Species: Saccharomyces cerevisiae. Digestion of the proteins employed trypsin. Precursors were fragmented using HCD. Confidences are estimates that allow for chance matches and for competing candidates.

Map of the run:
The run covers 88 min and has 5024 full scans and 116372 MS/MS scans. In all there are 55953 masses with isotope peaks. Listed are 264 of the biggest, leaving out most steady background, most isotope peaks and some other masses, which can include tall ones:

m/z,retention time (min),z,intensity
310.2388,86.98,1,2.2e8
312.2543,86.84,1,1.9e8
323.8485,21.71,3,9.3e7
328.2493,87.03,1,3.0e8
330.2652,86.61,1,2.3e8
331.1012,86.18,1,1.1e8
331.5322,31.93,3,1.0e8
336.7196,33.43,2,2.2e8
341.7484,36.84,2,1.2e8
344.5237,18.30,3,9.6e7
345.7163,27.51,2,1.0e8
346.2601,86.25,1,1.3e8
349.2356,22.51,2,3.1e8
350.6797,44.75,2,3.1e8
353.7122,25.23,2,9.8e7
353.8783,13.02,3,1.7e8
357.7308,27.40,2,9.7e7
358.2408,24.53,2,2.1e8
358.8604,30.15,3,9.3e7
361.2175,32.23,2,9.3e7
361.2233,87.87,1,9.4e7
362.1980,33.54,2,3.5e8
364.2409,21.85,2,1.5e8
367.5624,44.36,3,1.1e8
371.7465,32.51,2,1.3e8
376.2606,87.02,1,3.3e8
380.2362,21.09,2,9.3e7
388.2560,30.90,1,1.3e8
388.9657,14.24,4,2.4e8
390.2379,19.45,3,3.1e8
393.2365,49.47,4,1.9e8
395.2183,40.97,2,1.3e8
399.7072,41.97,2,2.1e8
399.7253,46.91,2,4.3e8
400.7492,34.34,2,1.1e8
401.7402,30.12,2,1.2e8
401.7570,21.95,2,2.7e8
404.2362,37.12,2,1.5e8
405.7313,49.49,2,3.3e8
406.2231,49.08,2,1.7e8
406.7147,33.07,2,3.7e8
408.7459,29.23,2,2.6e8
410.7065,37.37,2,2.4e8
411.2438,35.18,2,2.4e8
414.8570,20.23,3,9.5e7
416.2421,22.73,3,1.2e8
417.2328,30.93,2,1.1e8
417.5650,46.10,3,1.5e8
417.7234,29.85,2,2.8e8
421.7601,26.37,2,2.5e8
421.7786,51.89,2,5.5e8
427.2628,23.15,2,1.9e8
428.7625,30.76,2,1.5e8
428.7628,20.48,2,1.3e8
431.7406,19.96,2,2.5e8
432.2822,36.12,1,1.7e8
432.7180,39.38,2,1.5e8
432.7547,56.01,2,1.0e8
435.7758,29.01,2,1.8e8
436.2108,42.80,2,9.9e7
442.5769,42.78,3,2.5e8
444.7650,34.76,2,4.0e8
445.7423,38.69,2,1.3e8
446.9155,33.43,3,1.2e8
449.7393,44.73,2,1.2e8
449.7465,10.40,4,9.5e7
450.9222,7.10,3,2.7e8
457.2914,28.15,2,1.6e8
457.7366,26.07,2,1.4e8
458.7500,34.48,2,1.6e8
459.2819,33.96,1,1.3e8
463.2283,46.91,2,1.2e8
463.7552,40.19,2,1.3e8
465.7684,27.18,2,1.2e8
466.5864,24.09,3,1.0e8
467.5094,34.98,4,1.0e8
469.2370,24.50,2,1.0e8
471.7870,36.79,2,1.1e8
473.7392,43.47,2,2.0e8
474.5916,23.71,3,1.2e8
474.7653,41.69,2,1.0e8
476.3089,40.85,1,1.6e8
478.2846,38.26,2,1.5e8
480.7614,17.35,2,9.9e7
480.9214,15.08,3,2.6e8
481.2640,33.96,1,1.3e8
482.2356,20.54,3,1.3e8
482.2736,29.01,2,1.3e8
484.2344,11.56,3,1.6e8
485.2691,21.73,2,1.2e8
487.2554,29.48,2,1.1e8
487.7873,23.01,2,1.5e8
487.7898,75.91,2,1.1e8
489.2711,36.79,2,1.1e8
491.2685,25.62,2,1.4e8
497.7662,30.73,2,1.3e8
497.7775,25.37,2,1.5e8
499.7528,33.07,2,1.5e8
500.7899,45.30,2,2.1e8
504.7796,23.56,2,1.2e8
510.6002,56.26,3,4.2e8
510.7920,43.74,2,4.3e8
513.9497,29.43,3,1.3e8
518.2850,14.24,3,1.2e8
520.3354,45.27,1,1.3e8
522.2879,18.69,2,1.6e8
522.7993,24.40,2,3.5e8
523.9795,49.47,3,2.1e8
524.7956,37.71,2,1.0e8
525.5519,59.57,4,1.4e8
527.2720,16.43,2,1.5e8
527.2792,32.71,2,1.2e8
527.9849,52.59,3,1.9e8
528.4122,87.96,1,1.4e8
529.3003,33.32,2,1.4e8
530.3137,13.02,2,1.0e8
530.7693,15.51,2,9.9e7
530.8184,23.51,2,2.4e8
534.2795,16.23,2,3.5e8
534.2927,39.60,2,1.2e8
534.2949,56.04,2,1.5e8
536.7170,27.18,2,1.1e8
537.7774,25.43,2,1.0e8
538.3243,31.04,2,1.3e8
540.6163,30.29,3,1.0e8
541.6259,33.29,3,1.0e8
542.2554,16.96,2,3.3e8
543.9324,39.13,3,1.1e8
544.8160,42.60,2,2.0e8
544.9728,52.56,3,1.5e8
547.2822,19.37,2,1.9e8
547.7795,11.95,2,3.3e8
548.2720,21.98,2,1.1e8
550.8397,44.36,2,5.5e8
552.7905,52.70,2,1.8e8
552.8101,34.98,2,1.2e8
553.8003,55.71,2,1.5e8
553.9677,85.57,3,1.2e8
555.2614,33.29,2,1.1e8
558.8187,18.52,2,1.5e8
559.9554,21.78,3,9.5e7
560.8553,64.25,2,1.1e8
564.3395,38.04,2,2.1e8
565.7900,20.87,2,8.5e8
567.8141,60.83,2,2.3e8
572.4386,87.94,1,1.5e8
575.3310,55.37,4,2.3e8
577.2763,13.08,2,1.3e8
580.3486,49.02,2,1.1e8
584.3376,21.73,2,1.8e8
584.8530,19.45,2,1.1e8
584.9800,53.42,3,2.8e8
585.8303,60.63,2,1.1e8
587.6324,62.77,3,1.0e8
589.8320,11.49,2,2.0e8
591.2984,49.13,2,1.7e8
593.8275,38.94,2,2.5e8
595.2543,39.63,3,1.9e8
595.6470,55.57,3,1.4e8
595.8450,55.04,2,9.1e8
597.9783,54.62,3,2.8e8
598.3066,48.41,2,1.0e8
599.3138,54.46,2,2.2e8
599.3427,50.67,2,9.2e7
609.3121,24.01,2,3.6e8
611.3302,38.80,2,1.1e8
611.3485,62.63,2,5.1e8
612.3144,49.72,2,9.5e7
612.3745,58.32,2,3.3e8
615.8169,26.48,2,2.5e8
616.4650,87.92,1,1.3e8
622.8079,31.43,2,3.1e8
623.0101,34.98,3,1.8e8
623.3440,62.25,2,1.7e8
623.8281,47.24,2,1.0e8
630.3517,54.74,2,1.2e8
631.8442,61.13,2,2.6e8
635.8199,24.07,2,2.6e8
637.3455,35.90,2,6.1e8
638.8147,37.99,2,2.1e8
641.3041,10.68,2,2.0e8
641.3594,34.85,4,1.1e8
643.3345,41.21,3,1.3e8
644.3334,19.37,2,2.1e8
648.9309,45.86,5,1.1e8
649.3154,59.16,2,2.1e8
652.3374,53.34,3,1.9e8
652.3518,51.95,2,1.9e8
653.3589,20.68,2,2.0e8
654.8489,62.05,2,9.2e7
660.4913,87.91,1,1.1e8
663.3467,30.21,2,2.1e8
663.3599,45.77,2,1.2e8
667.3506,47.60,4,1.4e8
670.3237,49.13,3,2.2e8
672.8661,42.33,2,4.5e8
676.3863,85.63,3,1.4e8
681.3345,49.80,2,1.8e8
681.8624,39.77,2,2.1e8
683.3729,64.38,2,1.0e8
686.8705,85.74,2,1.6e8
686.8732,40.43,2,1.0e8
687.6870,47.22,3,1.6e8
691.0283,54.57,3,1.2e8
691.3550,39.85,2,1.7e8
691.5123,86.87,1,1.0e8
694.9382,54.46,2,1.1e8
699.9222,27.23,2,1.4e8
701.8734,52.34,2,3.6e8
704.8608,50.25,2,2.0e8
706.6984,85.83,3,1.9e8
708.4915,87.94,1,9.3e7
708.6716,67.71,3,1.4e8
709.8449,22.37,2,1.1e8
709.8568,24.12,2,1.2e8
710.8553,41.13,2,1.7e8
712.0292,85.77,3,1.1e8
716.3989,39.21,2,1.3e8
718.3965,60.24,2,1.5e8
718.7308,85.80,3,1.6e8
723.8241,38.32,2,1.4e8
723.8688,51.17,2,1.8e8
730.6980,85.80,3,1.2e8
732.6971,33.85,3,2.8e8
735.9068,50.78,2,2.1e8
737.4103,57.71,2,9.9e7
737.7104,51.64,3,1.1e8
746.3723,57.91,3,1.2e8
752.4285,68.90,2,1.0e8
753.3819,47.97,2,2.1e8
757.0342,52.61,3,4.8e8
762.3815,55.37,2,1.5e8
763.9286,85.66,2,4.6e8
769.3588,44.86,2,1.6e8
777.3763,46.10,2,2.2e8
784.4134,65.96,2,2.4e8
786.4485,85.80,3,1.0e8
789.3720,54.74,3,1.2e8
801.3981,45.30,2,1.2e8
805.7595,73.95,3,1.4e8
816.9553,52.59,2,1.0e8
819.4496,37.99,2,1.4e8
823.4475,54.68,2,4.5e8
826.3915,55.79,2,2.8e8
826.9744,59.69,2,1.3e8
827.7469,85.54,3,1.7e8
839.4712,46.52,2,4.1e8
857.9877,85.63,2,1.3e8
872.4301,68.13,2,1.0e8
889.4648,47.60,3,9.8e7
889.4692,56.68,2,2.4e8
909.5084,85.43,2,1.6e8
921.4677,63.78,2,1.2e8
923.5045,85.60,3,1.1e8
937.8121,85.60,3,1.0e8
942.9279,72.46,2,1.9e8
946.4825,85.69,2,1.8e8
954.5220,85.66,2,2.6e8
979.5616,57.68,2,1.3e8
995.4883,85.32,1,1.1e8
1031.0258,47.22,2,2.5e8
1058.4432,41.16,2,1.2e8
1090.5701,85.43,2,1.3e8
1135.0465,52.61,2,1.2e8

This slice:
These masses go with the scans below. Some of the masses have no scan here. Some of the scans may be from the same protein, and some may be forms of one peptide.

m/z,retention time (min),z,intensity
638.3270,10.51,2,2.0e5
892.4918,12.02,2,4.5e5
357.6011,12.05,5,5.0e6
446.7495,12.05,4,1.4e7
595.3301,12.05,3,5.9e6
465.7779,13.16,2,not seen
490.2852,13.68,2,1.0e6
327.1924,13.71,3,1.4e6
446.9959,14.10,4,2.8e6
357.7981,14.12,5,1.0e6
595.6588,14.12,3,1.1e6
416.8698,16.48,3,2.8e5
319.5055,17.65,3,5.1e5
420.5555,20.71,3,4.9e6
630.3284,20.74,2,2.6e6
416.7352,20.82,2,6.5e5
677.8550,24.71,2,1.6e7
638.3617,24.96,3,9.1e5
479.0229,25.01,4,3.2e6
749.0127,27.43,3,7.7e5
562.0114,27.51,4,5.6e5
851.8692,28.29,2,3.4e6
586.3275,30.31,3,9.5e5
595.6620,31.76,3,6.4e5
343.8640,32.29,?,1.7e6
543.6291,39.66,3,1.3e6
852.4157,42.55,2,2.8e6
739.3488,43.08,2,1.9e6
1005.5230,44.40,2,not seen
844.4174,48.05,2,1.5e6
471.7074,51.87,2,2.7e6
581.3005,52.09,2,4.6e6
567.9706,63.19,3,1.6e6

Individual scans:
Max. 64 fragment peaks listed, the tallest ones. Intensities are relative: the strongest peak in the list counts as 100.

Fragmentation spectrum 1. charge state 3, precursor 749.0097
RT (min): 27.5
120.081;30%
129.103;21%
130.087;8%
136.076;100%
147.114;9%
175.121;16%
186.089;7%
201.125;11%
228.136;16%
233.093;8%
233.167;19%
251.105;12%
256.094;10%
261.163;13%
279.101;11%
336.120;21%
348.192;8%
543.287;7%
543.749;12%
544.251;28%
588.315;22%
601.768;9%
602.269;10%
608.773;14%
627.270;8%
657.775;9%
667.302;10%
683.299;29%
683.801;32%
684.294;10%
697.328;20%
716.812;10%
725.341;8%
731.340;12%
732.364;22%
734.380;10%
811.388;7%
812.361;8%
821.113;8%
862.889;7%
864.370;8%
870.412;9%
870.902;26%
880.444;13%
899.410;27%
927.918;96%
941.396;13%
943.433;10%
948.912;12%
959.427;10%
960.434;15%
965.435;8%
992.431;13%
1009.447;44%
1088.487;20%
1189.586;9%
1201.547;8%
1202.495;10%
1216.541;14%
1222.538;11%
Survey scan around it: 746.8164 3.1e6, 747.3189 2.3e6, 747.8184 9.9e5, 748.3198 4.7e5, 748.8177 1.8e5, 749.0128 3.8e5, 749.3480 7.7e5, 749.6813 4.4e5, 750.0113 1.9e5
Leading candidate: IFSPDSEKDM[Oxidation]LTNSEEGSNK at M+1
Confidence: 90%
Not ruled out: -
Matched peaks:
y1+ 147.114
y8+ 864.370
y9+ 965.435
b2+ 261.163
b3+ 348.192
b17++ 948.912
b18++ 992.431
y1-H2O+ 129.103
y1-NH3+ 130.087
a2+ 233.167
imm. F 120.081

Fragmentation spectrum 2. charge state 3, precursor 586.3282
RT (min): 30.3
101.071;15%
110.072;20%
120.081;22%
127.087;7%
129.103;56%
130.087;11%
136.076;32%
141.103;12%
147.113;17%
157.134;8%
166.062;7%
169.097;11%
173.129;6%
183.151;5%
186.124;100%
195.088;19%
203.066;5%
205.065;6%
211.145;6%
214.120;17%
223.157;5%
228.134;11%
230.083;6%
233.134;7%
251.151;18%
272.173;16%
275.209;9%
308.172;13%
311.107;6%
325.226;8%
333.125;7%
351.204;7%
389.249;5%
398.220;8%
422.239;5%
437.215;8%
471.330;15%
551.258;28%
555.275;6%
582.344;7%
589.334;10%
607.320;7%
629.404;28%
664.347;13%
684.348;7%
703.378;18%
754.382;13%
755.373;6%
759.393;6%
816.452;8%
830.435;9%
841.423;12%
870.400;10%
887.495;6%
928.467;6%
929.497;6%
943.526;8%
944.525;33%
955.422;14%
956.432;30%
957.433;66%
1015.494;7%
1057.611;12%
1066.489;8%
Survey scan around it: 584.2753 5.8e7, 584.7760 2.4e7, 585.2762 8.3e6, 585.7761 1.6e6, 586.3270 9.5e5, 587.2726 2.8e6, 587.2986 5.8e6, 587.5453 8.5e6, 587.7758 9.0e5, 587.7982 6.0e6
Leading candidate: LHFLASSGDSISAPVKK
Confidence: 99%
Not ruled out: -
Matched peaks:
y1+ 147.113
y2+ 275.209
y4+ 471.330
y6+ 629.404
b2+ 251.151
b3+ 398.220
b5+ 582.344
b9+ 928.467
b10+ 1015.494
y1-H2O+ 129.103
y1-NH3+ 130.087
a2+ 223.157
PVK internal 325.226
imm. H 110.072
imm. F 120.081

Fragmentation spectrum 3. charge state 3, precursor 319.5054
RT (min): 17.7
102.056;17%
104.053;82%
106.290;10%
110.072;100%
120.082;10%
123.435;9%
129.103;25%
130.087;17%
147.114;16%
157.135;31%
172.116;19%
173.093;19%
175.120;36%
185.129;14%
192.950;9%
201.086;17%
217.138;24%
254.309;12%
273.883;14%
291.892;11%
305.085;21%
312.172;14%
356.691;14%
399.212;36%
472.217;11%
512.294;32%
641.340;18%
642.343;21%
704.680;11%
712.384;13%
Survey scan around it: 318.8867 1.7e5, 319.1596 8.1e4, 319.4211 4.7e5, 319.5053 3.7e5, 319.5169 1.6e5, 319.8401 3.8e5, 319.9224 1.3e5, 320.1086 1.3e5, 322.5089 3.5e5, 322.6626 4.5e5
Leading candidate: MLAELSHR
Confidence: 99%
Not ruled out: -
Matched peaks:
y1+ 175.120
y2+ 312.172
y3+ 399.212
y4+ 512.294
y5+ 641.340
y6+ 712.384
y6++ 356.691
a2+ 217.138
LA-CO internal 157.135
AE-CO internal 173.093
LA internal 185.129
AE internal 201.086
imm. E 102.056
imm. M 104.053
imm. H 110.072

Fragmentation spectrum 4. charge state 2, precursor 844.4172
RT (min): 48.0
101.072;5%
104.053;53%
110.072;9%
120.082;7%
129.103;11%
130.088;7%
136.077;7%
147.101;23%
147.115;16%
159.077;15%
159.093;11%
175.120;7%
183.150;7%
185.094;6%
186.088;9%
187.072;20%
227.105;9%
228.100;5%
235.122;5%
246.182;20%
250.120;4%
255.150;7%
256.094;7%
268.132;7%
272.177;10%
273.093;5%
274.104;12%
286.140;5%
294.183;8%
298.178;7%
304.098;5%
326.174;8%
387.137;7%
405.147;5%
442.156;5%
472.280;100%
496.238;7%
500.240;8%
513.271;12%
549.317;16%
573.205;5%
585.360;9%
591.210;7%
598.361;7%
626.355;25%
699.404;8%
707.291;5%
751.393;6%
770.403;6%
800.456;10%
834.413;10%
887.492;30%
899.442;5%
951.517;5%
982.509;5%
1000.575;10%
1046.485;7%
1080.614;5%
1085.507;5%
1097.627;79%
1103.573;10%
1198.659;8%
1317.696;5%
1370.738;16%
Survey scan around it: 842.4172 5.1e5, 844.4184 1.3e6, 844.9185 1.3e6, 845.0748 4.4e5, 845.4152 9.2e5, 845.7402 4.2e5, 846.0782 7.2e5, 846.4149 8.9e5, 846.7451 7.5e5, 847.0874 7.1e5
Leading candidate: DAMN[Deamidated]GTPLSTNIPEVK
Confidence: 98%
Not ruled out: -
Matched peaks:
y1+ 147.115
y2+ 246.182
y4+ 472.280
y5+ 585.360
y6+ 699.404
y7+ 800.456
y8+ 887.492
y9+ 1000.575
y10+ 1097.627
y10++ 549.317
y11+ 1198.659
y13+ 1370.738
y14++ 751.393
b2+ 187.072
b6+ 591.210
y1-H2O+ 129.103
y1-NH3+ 130.088
y10-NH3+ 1080.614
b6-H2O+ 573.205
a2+ 159.077
PE internal 227.105
N[Deamidated]GT-H2O internal 256.094
N[Deamidated]GT internal 274.104
PLS internal 298.178
MN[Deamidated]G internal 304.098
PEV internal 326.174
MN[Deamidated]GT internal 405.147
PLSTN internal 513.271
PLSTNI internal 626.355
imm. M 104.053

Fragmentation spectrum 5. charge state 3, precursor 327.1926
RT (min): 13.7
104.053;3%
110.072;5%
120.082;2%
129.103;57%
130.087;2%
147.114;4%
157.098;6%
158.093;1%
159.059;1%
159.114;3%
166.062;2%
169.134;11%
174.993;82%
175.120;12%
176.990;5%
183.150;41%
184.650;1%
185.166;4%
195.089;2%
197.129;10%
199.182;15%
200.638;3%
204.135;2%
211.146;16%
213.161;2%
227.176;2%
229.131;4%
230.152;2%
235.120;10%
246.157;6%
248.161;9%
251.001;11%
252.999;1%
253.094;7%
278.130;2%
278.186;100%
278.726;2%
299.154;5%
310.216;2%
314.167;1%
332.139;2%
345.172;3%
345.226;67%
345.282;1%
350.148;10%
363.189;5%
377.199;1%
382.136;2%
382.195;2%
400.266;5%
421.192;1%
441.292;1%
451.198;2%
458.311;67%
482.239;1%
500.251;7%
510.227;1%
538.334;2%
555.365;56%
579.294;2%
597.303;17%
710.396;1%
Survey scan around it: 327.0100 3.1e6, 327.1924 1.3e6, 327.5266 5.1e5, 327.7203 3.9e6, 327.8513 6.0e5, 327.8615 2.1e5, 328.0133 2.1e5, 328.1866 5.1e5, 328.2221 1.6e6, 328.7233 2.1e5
Leading candidate: GVILPHDTK
Confidence: 99%
Not ruled out: -
Matched peaks:
y1+ 147.114
y2+ 248.161
y3+ 363.189
y4+ 500.251
y5+ 597.303
y5++ 299.154
y6+ 710.396
b2+ 157.098
y1-NH3+ 130.087
y2-H2O+ 230.152
y4-H2O+ 482.239
y5-H2O+ 579.294
a2+ 129.103
imm. H 110.072

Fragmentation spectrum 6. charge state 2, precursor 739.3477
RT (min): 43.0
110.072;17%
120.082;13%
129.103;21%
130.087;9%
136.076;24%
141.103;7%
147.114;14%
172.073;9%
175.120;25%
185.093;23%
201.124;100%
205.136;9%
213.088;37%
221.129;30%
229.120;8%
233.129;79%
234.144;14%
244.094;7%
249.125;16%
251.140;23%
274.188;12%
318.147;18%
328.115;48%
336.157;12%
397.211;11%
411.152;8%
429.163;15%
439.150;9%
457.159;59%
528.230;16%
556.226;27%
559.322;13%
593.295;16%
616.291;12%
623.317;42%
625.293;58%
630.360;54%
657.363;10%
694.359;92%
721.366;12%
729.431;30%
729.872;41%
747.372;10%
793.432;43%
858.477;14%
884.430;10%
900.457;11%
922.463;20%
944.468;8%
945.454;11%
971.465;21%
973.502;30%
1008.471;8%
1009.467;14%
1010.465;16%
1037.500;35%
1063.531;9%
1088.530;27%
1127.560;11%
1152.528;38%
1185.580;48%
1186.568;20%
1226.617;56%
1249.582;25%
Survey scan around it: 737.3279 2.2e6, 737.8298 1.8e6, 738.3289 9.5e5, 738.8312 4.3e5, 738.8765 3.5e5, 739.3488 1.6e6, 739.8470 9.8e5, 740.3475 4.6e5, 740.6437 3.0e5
Leading candidate: DIPDDEVASM[Oxidation]LTR
Confidence: 99%
Not ruled out: -
Matched peaks:
y1+ 175.120
y5+ 623.317
y6+ 694.359
y7+ 793.432
y7++ 397.211
y8+ 922.463
y9+ 1037.500
y10+ 1152.528
y11+ 1249.582
y11++ 625.293
b2+ 229.120
b5+ 556.226
y5-CH4SO+ 559.322
y6-CH4SO+ 630.360
y7-CH4SO+ 729.431
y8-CH4SO+ 858.477
y9-CH4SO+ 973.502
y10-CH4SO+ 1088.530
y11-CH4SO+ 1185.580
y11-CH4SO++ 593.295
y11-H2O++ 616.291
a2+ 201.124
a5+ 528.230
PDD internal 328.115
PDDE internal 457.159

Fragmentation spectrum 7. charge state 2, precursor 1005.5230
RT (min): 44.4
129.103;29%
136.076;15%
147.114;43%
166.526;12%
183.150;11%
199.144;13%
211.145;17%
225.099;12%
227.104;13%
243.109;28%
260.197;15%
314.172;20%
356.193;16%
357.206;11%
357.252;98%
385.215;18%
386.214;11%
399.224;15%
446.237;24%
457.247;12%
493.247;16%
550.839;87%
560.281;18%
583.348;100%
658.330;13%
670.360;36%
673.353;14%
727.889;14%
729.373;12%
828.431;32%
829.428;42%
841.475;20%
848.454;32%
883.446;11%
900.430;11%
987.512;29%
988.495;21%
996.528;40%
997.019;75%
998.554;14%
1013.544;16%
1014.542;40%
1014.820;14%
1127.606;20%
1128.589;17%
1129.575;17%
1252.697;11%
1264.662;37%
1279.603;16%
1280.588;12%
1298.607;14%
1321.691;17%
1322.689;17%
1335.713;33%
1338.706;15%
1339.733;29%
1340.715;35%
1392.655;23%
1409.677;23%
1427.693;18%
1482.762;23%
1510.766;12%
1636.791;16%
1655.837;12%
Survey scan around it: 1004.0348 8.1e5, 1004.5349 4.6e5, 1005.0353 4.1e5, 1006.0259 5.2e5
Leading candidate: QNITAFAHEQSSIPEPLK
Confidence: 99%
Not ruled out: -
Matched peaks:
y1+ 147.114
y2+ 260.197
y3+ 357.252
y5+ 583.348
y9+ 998.554
y10+ 1127.606
y11+ 1264.662
y12+ 1335.713
y13+ 1482.762
b2+ 243.109
b3+ 356.193
b4+ 457.247
b8+ 883.446
b13+ 1427.693
y1-H2O+ 129.103
b2-H2O+ 225.099
b6-NH3+ 658.330
b13-H2O+ 1409.677
b15-NH3+ 1636.791
prec-H2O++ 996.528
prec-NH3++ 997.019
IP-CO internal 183.150
IP internal 211.145
PE internal 227.104

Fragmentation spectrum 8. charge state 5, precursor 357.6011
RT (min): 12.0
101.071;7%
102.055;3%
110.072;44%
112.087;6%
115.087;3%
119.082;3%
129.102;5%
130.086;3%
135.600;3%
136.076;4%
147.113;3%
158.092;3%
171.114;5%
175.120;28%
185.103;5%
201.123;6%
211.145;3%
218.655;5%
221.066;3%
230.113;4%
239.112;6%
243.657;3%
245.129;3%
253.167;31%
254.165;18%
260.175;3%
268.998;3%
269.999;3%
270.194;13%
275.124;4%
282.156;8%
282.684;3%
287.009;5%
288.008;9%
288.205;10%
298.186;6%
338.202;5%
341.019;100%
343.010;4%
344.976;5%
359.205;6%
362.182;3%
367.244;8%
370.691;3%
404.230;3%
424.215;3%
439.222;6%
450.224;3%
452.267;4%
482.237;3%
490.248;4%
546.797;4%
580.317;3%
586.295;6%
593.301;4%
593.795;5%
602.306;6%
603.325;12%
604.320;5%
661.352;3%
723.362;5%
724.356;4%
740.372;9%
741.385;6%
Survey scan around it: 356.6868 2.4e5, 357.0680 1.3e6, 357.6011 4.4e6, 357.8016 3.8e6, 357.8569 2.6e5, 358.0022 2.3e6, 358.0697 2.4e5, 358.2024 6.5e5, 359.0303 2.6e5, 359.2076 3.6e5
Leading candidate: IRPPTQLTHHSNNLR
Confidence: 99%
Not ruled out: -
Matched peaks:
y1+ 175.120
y2+ 288.205
y5+ 603.325
y6+ 740.372
y6++ 370.691
y7++ 439.222
b2+ 270.194
b2++ 135.600
b3+ 367.244
y1-NH3+ 158.092
y5-NH3+ 586.295
y6-NH3+ 723.362
y6-NH3++ 362.182
b2-NH3+ 253.167
b6-H2O++ 338.202
imm. Q 101.071
imm. H 110.072
imm. R-NH3 112.087

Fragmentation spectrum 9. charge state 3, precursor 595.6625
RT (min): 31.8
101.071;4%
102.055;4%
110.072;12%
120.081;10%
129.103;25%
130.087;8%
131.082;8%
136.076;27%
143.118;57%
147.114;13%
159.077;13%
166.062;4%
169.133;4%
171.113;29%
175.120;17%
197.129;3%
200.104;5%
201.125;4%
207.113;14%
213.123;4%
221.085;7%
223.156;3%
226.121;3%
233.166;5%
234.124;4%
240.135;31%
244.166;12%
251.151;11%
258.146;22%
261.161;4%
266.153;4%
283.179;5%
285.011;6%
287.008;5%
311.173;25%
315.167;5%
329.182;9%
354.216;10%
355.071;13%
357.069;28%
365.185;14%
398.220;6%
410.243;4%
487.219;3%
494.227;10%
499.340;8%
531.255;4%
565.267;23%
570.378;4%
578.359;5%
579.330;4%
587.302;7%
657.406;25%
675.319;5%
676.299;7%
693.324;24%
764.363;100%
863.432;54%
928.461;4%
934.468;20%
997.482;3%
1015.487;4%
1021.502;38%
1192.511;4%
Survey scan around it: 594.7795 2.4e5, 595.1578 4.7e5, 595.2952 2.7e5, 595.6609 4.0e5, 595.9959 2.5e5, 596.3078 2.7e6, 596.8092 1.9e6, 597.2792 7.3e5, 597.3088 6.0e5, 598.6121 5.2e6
Leading candidate: LHFLASSGDSISAPVKR
Confidence: 90%
Not ruled out: -
Matched peaks:
y1+ 175.120
y4+ 499.340
y5+ 570.378
y6+ 657.406
b2+ 251.151
b3+ 398.220
b9+ 928.461
b10+ 1015.487
b10-H2O+ 997.482
a2+ 223.156
imm. H 110.072
imm. F 120.081

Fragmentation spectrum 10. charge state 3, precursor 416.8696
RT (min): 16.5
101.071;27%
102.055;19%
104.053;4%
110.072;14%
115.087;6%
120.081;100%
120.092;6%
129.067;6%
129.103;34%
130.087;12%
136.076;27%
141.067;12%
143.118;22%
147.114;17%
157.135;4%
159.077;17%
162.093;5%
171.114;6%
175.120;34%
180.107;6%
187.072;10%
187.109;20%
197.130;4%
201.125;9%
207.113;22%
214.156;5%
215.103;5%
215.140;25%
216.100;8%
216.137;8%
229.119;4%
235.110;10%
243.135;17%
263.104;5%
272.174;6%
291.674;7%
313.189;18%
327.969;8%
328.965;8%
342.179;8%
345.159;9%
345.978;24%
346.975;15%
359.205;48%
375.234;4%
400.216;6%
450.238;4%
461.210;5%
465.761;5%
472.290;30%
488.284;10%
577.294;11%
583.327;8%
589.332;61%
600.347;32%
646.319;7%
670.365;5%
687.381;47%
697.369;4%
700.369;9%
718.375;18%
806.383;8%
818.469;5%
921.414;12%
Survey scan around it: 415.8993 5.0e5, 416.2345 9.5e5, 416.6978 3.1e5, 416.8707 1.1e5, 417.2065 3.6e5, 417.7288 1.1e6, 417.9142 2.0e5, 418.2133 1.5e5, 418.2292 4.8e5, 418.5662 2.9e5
Leading candidate: LDVDMDEQRK
Confidence: 90%
Not ruled out: -
Matched peaks:
y1+ 147.114
y6+ 806.383
y7+ 921.414
y7++ 461.210
b2+ 229.119
y1-H2O+ 129.103
y1-NH3+ 130.087
a2+ 201.125
imm. Q 101.071
imm. E 102.055
imm. M 104.053
Likely interfering peptide: FSQIPSR [z=2] - y1+ 175.120, b2+ 235.110, y3+ 359.205, y4+ 472.290, y5+ 600.347, y6+ 687.381

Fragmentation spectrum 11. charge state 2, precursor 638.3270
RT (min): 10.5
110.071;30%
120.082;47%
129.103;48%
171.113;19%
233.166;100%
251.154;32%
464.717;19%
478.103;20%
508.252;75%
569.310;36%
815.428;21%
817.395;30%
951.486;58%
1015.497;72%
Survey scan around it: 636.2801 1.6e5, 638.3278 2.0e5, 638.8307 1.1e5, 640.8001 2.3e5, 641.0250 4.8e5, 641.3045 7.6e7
Leading candidate: FIPTTM[Oxidation]PSHTK
Confidence: 90%
Not ruled out: -
Matched peaks:
y5+ 569.310
y7+ 817.395
y9+ 1015.497
y9++ 508.252
y1-H2O+ 129.103
y9-CH4SO+ 951.486
a2+ 233.166
imm. H 110.071
imm. F 120.082

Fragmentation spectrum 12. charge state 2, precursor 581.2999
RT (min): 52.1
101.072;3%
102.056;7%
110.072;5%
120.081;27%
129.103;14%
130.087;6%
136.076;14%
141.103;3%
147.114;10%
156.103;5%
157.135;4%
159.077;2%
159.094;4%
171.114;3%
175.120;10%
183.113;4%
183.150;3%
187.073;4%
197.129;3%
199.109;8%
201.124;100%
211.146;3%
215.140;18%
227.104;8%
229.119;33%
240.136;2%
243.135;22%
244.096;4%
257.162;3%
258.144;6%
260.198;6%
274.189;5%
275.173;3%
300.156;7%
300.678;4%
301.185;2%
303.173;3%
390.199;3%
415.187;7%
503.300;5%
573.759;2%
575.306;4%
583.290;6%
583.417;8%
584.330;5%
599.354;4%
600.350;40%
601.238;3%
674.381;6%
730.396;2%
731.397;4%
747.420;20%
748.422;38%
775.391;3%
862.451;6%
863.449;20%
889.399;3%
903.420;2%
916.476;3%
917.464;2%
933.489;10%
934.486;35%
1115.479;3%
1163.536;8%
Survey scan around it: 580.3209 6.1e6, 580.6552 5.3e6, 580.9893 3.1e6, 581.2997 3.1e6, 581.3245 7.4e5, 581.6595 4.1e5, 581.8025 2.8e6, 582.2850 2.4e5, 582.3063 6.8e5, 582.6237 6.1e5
Leading candidate: DIADFPTLNR
Confidence: 99%
Not ruled out: -
Matched peaks:
y1+ 175.120
y4+ 503.300
y5+ 600.350
y5++ 300.678
y6+ 747.420
y7+ 862.451
y8+ 933.489
b2+ 229.119
b3+ 300.156
b4+ 415.187
y6-NH3+ 730.396
y8-NH3+ 916.476
a2+ 201.124
AD-CO internal 159.077
PT-CO internal 171.114
AD internal 187.073
TL-H2O internal 197.129
PT internal 199.109
TL internal 215.140
imm. F 120.081

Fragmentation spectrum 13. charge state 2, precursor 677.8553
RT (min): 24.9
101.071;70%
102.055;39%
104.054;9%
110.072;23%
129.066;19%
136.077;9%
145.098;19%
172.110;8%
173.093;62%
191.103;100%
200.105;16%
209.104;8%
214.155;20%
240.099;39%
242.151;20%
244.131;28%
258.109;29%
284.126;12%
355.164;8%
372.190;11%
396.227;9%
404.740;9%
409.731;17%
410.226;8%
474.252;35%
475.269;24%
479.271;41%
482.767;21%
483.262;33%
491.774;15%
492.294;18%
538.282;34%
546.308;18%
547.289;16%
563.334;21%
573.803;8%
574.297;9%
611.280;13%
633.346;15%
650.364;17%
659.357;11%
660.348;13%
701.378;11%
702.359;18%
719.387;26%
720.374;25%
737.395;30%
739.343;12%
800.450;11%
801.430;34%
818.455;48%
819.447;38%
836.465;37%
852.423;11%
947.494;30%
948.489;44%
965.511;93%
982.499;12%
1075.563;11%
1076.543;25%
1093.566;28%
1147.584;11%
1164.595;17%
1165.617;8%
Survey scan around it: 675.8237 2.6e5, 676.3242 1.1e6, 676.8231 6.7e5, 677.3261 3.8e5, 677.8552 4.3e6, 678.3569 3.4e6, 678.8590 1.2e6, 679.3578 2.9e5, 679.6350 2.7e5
Leading candidate: QLIHASSVEQATA
Confidence: 99%
Not ruled out: -
Matched peaks:
y2+ 191.103
b2+ 242.151
b4+ 492.294
b5+ 563.334
b6+ 650.364
b7+ 737.395
b8+ 836.465
b9+ 965.511
b9++ 483.262
b10+ 1093.566
b10++ 547.289
b11+ 1164.595
y2-H2O+ 173.093
y3-H2O+ 244.131
y4-H2O+ 372.190
b4-NH3+ 475.269
b5-NH3+ 546.308
b6-NH3+ 633.346
b7-H2O+ 719.387
b7-NH3+ 720.374
b8-H2O+ 818.455
b8-NH3+ 819.447
b8-H2O++ 409.731
b8-NH3++ 410.226
b9-H2O+ 947.494
b9-NH3+ 948.489
b9-H2O++ 474.252
b10-H2O+ 1075.563
b10-NH3+ 1076.543
b10-H2O++ 538.282
b11-NH3+ 1147.584
b11-H2O++ 573.803
b11-NH3++ 574.297
a1+ 101.071
a2+ 214.155
QA-CO internal 172.110
QA internal 200.105
HA internal 209.104
EQ-H2O internal 240.099
EQ internal 258.109
imm. E 102.055
imm. H 110.072

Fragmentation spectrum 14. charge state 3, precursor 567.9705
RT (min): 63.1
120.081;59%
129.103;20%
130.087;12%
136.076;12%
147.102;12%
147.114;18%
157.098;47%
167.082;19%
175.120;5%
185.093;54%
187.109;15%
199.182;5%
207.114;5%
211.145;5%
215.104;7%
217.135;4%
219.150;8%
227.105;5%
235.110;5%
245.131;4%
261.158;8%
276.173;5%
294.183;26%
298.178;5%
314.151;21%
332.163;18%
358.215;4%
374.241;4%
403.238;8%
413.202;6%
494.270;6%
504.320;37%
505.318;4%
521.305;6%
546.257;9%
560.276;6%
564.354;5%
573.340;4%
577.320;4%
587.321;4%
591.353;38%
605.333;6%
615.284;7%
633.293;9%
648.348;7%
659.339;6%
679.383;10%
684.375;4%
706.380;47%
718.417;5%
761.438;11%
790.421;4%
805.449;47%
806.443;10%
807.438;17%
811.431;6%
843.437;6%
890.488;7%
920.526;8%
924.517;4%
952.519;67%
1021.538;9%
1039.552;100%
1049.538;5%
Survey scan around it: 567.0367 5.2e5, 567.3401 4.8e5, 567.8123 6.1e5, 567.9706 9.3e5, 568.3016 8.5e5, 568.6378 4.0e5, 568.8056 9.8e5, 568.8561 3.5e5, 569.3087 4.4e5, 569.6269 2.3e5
Leading candidate: KFLDTLANDYFLNK
Confidence: 99%
Not ruled out: -
Matched peaks:
y1+ 147.114
y2+ 261.158
y3+ 374.241
y4+ 521.305
y5+ 684.375
b2+ 276.173
b5+ 605.333
b6+ 718.417
y1-H2O+ 129.103
y1-NH3+ 130.087
b5-H2O+ 587.321
imm. F 120.081
imm. Y 136.076

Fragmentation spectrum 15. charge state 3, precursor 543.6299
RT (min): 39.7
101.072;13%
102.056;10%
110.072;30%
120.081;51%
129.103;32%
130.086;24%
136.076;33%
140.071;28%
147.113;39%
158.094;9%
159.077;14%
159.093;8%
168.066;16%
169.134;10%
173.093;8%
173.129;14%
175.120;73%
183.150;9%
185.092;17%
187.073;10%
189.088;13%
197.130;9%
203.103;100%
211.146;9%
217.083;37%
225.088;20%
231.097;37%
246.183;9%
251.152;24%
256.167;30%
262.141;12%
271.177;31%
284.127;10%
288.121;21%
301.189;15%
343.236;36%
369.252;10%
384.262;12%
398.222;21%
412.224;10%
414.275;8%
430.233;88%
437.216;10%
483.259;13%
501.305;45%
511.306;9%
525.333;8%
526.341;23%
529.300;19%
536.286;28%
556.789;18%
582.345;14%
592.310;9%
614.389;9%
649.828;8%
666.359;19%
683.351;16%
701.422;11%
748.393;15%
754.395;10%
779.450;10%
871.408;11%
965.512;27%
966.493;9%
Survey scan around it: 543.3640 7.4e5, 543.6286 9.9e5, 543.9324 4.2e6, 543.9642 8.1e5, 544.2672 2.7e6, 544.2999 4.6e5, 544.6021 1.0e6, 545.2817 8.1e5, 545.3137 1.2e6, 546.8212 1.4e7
Against scan 2, this peptide measures about 128.09 Da lighter. The peaks in common include scan 2's b2+, b3+, b5+ and y1+. Shifted by that mass: scan 2's y4+ to 343.236 (y3+ here), y6+ to 501.305 (y5+ here).
Leading candidate: LHFLASSGDSISAPVK
Confidence: 99%
Not ruled out: -
Matched peaks:
y1+ 147.113
y2+ 246.183
y3+ 343.236
y4+ 414.275
y5+ 501.305
y6+ 614.389
y7+ 701.422
b2+ 251.152
b3+ 398.222
b4+ 511.306
b5+ 582.345
y1-H2O+ 129.103
y1-NH3+ 130.086
b14-H2O++ 683.351
imm. H 110.072
imm. F 120.081
Likely interfering peptide: TETDAFGEIHVPADK [z=3] - b2+ 231.097, y2+ 262.141, y4+ 430.233, y5+ 529.300, y6+ 666.359, y7+ 779.450, y9+ 965.512

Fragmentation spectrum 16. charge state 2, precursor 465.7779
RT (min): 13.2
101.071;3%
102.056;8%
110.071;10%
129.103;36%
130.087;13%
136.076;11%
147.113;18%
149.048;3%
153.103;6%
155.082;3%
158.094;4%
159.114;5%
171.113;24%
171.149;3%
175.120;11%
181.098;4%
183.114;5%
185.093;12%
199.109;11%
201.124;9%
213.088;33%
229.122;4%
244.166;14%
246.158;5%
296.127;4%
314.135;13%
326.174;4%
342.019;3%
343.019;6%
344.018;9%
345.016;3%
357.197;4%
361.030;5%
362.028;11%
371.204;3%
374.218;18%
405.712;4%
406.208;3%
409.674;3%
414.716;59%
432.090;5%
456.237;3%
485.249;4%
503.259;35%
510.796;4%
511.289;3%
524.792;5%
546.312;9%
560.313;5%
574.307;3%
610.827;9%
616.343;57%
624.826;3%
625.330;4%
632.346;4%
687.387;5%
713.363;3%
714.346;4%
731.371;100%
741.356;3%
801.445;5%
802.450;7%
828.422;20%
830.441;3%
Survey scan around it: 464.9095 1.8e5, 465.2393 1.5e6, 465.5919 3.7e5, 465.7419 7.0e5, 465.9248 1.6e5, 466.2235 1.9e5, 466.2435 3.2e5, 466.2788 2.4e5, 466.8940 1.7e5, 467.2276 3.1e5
Leading candidate: KAVSGMLPK
Confidence: 90%
Not ruled out: -
Matched peaks:
y1+ 147.113
y2+ 244.166
y6+ 632.346
y8+ 802.450
b6+ 574.307
b7+ 687.387
y1-H2O+ 129.103
y1-NH3+ 130.087
b2-NH3+ 183.114
a6+ 546.312
Likely interfering peptide: TPDLEQAR [z=2] - y1+ 175.120, b2+ 199.109, y2+ 246.158, b3+ 314.135, y3+ 374.218, y4+ 503.259, y5+ 616.343, y6+ 731.371, y7+ 828.422

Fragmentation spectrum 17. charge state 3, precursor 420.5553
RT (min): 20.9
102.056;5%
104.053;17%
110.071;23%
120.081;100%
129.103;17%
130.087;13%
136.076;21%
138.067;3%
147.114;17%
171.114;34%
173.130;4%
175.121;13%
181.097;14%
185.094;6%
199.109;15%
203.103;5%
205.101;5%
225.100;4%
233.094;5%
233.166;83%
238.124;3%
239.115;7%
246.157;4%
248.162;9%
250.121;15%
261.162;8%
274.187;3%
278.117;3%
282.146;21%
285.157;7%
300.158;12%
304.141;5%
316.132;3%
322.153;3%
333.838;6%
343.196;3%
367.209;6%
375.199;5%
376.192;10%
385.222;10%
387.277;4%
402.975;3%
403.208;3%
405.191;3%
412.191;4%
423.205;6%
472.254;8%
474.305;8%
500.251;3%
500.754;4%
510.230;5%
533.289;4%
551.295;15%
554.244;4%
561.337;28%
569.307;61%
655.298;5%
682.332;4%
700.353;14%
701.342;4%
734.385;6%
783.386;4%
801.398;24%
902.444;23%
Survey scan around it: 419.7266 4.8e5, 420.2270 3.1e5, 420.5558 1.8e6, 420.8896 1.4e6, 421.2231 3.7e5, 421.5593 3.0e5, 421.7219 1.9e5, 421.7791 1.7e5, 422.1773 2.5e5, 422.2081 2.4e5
Relative to scan 11, this peptide measures about 16.00 Da lighter. The peaks in common include that scan's y5+. Shifted by that mass, divided by the ion's charge: scan 11's y7+ to 801.398, y9++ to 500.251.
Leading candidate: FIPTTMPSHTK
Confidence: 99%
Not ruled out: -
Matched peaks:
y1+ 147.114
y2+ 248.162
y3+ 385.222
y4+ 472.254
y5+ 569.307
y5++ 285.157
y6+ 700.353
y7+ 801.398
y8+ 902.444
y9++ 500.251
y9+++ 333.838
b2+ 261.162
y1-H2O+ 129.103
y1-NH3+ 130.087
y3-H2O+ 367.209
y5-H2O+ 551.295
y6-H2O+ 682.332
y7-H2O+ 783.386
a2+ 233.166
PT-CO internal 171.114
PT-H2O internal 181.097
PS internal 185.094
PT internal 199.109
TT internal 203.103
SH internal 225.100
HT internal 239.115
PTT-H2O internal 282.146
PTT internal 300.158
PSH-H2O internal 304.141
MPS internal 316.132
PSH internal 322.153
imm. M 104.053
imm. H 110.071
imm. F 120.081

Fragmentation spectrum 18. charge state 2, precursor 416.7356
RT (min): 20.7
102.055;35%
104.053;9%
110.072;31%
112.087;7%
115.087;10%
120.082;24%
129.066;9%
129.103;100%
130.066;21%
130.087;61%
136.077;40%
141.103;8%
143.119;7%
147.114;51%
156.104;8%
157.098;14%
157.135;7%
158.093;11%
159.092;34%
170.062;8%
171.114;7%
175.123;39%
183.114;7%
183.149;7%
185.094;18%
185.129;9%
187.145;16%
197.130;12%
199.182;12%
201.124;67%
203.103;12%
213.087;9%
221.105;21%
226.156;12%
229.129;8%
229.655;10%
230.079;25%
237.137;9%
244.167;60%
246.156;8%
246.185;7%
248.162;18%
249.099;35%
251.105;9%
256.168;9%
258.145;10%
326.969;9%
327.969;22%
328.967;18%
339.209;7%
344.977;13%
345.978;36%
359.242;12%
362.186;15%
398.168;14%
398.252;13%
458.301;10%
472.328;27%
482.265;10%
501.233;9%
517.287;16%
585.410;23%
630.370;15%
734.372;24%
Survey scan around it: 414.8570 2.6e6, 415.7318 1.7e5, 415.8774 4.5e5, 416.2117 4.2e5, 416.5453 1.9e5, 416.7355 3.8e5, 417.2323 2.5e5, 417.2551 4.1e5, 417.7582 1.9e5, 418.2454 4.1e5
Leading candidate: TTLAAMPK
Confidence: 99%
Not ruled out: -
Matched peaks:
y1+ 147.114
y2+ 244.167
y5+ 517.287
y6+ 630.370
b2+ 203.103
y1-H2O+ 129.103
y1-NH3+ 130.087
y2-H2O+ 226.156
b2-H2O+ 185.094
imm. M 104.053

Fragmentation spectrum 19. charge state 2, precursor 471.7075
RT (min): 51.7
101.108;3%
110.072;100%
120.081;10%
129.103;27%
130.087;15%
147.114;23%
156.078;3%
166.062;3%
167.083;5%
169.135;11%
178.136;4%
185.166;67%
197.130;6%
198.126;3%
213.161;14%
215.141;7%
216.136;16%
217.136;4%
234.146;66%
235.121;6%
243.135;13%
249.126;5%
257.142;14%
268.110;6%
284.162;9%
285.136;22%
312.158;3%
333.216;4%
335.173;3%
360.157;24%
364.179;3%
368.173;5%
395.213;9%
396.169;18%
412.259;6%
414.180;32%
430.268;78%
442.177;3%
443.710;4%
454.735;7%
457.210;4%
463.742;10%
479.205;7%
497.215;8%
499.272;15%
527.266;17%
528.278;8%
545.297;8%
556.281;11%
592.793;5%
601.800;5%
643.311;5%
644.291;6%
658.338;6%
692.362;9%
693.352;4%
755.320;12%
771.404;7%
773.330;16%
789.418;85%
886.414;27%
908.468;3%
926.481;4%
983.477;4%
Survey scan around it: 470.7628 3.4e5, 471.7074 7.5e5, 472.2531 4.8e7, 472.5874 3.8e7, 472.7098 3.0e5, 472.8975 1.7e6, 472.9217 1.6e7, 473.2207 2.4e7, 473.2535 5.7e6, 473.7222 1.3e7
Leading candidate: DPFAM[Oxidation]MSK
Confidence: 55%
Not ruled out: DPFAMM[Oxidation]SK (30%)
Matched peaks (first sequence):
y1+ 147.114
y2+ 234.146
b3+ 360.157
y1-H2O+ 129.103
y1-NH3+ 130.087
y2-H2O+ 216.136
imm. K 101.108
imm. F 120.081

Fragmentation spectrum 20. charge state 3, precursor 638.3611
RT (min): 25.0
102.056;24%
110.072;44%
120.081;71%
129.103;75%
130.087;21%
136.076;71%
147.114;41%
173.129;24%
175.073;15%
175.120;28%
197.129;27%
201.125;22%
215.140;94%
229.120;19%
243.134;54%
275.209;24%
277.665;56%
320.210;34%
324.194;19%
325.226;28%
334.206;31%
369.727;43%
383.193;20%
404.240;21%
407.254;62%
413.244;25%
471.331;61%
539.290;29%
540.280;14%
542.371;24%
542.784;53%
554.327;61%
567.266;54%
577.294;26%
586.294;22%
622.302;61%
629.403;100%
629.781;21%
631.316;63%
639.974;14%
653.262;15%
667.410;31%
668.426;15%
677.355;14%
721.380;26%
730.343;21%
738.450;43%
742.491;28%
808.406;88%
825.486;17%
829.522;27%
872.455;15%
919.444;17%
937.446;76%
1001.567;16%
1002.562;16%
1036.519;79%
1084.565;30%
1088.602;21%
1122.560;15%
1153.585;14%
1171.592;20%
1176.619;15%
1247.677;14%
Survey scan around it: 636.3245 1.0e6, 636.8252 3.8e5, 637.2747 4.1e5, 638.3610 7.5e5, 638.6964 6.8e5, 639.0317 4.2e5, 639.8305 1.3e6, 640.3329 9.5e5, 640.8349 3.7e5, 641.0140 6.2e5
Relative to scan 2, this peptide measures about 156.10 Da heavier. The peaks in common include scan 2's y1+, y2+, y4+ and y6+. Shifted by that mass: scan 2's b2+ to 407.254 (b3+ here), b3+ to 554.327 (b4+ here), b5+ to 738.450 (b6+ here), b9+ to 1084.565 (b10+ here), b10+ to 1171.592 (b11+ here).
Leading candidate: RLHFLASSGDSISAPVKK
Confidence: 99%
Not ruled out: -
Matched peaks:
y1+ 147.114
y2+ 275.209
y4+ 471.331
y5+ 542.371
y6+ 629.403
y7+ 742.491
y8+ 829.522
y10+ 1001.567
y11+ 1088.602
b3+ 407.254
b4+ 554.327
b4++ 277.665
b5+ 667.410
b5++ 334.206
b6+ 738.450
b6++ 369.727
b7+ 825.486
b7++ 413.244
b10+ 1084.565
b10++ 542.784
b11+ 1171.592
b11++ 586.294
y1-H2O+ 129.103
y1-NH3+ 130.087
b7-H2O++ 404.240
b11-H2O+ 1153.585
b11-H2O++ 577.294
b13-H2O++ 677.355
SI-CO internal 173.129
SS internal 175.073
PV internal 197.129
SI internal 201.125
PVK internal 325.226
imm. H 110.072
imm. F 120.081
y10+ 13C 1002.562

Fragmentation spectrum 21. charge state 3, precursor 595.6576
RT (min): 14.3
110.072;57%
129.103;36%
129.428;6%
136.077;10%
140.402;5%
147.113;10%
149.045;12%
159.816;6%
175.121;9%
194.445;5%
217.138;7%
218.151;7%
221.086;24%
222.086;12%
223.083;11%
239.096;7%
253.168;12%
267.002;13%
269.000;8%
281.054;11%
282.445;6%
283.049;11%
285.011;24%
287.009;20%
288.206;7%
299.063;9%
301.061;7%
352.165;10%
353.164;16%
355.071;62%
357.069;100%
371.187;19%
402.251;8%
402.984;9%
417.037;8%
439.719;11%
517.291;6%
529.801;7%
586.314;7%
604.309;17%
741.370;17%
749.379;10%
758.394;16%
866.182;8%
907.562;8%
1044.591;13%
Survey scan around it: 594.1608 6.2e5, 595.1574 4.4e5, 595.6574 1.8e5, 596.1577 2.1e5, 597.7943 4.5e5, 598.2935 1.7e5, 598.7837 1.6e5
Compared with scan 8, this peptide measures about 0.98 Da heavier. Shared peaks include scan 8's y1+ and y2+. Moved by the same mass, divided by the ion's charge: scan 8's y5+ to 604.309, y6+ to 741.370, y6++ to 371.187, y7++ to 439.719.
Leading candidate: IRPPTQLTHHSN[Deamidated]NLR
Confidence: 85%
Not ruled out: IRPPTQLTHHSNN[Deamidated]LR (15%)
Matched peaks (first sequence):
y1+ 175.121
y2+ 288.206
y3+ 402.251
y5+ 604.309
y6+ 741.370
y6++ 371.187
y7++ 439.719
y13++ 758.394
b9+ 1044.591
b13++ 749.379
b2-NH3+ 253.168
imm. H 110.072

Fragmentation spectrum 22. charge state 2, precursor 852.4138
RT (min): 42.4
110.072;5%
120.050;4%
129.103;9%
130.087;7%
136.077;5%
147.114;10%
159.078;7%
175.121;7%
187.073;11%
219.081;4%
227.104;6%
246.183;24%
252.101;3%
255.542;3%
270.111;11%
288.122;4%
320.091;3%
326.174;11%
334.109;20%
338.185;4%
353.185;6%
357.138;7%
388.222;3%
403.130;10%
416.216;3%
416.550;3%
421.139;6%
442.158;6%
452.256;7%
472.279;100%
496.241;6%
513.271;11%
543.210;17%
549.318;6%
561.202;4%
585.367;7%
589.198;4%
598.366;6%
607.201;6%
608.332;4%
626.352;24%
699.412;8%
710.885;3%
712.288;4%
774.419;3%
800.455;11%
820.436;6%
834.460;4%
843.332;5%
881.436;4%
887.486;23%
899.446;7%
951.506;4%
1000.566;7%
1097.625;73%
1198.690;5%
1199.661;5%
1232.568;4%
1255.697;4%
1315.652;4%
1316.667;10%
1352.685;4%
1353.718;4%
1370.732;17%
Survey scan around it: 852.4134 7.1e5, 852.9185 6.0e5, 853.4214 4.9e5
Compared with scan 4, the neutral mass is about 15.99 Da heavier. Shared peaks include that scan's y5+, y6+, y7+, y8+, y9+, y10+, y10++ and y13+. Moved by the same mass: that scan's b6+ to 607.201.
Leading candidate: DAM[Oxidation]N[Deamidated]GTPLSTNIPEVK
Confidence: 98%
Not ruled out: -
Matched peaks:
y1+ 147.114
y2+ 246.183
y4+ 472.279
y5+ 585.367
y6+ 699.412
y7+ 800.455
y8+ 887.486
y9+ 1000.566
y10+ 1097.625
y10++ 549.318
y11+ 1198.690
y12+ 1255.697
y13+ 1370.732
b2+ 187.073
b3+ 334.109
b6+ 607.201
b12+ 1232.568
y1-H2O+ 129.103
y1-NH3+ 130.087
y13-NH3+ 1353.718
b3-CH4SO+ 270.111
b5-CH4SO+ 442.158
b6-CH4SO+ 543.210
b6-H2O+ 589.198
a2+ 159.078
AM[Oxidation] internal 219.081
PE internal 227.104
M[Oxidation]N[Deamidated]G internal 320.091
PEV internal 326.174
LSTN internal 416.216
M[Oxidation]N[Deamidated]GT internal 421.139
PLSTN internal 513.271
PLSTNI internal 626.352

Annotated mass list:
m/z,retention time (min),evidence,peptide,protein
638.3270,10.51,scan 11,FIPTTM[Oxidation]PSHTK,MGR1
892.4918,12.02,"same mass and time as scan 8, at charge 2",IRPPTQLTHHSNNLR,MRPL4
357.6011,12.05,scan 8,IRPPTQLTHHSNNLR,MRPL4
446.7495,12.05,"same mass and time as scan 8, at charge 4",IRPPTQLTHHSNNLR,MRPL4
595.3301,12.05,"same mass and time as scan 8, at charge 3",IRPPTQLTHHSNNLR,MRPL4
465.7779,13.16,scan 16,KAVSGMLPK,MRPL23
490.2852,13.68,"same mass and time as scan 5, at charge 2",GVILPHDTK,MGR1
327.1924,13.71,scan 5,GVILPHDTK,MGR1
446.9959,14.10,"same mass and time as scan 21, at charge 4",IRPPTQLTHHSN[Deamidated]NLR (site uncertain),MRPL4
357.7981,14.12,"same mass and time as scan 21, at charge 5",IRPPTQLTHHSN[Deamidated]NLR (site uncertain),MRPL4
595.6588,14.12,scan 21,IRPPTQLTHHSN[Deamidated]NLR (site uncertain),MRPL4
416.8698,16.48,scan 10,LDVDMDEQRK,NNR2
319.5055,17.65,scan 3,MLAELSHR,NNR2
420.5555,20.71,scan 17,FIPTTMPSHTK,MGR1
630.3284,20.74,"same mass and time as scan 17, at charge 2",FIPTTMPSHTK,MGR1
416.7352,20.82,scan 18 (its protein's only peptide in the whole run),TTLAAMPK,ERG28 (rests on one peptide)
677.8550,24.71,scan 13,QLIHASSVEQATA,MRPL4
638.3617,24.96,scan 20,RLHFLASSGDSISAPVKK,MGR1
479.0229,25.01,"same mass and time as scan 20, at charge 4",RLHFLASSGDSISAPVKK,MGR1
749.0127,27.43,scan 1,IFSPDSEKDM[Oxidation]LTNSEEGSNK at M+1,NNR2
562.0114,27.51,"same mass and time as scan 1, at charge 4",IFSPDSEKDM[Oxidation]LTNSEEGSNK at M+1,NNR2
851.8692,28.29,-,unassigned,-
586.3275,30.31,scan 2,LHFLASSGDSISAPVKK,MGR1
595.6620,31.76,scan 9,LHFLASSGDSISAPVKR,a variant or close relative of MGR1
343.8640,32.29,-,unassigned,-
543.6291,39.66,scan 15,LHFLASSGDSISAPVK,MGR1
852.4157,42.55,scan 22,DAM[Oxidation]N[Deamidated]GTPLSTNIPEVK,MGR1
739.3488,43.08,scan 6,DIPDDEVASM[Oxidation]LTR,MRPL4
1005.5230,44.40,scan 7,QNITAFAHEQSSIPEPLK,MRPL23
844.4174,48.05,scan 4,DAMN[Deamidated]GTPLSTNIPEVK,MGR1
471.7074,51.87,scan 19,DPFAM[Oxidation]MSK (site uncertain),SEC63
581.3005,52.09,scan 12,DIADFPTLNR,MGR1
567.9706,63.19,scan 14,KFLDTLANDYFLNK,MRPL4

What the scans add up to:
- Scans 1, 3 and 10: 3 peptides of ATP-dependent (S)-NAD(P)H-hydrate dehydratase (NNR2, P36059). These scans cover residues 1-8, 95-104 and 224-243 of its 337 residues.
- Scans 2, 4, 5, 9, 11, 12, 15, 17, 20 and 22: 8 peptides of Mitochondrial inner membrane i-AAA protease supercomplex subunit MGR1 (MGR1, P25573) or of its close relatives.
- Scans 6, 8, 13, 14 and 21: 4 peptides of Large ribosomal subunit protein uL29m (MRPL4, P36517). These scans cover residues 34-48, 178-204 and 307-319 of its 319 residues.
- Scans 7 and 16: 2 peptides of Large ribosomal subunit protein uL13m (MRPL23, Q12487). These scans cover residues 107-115 and 138-155 of its 163 residues.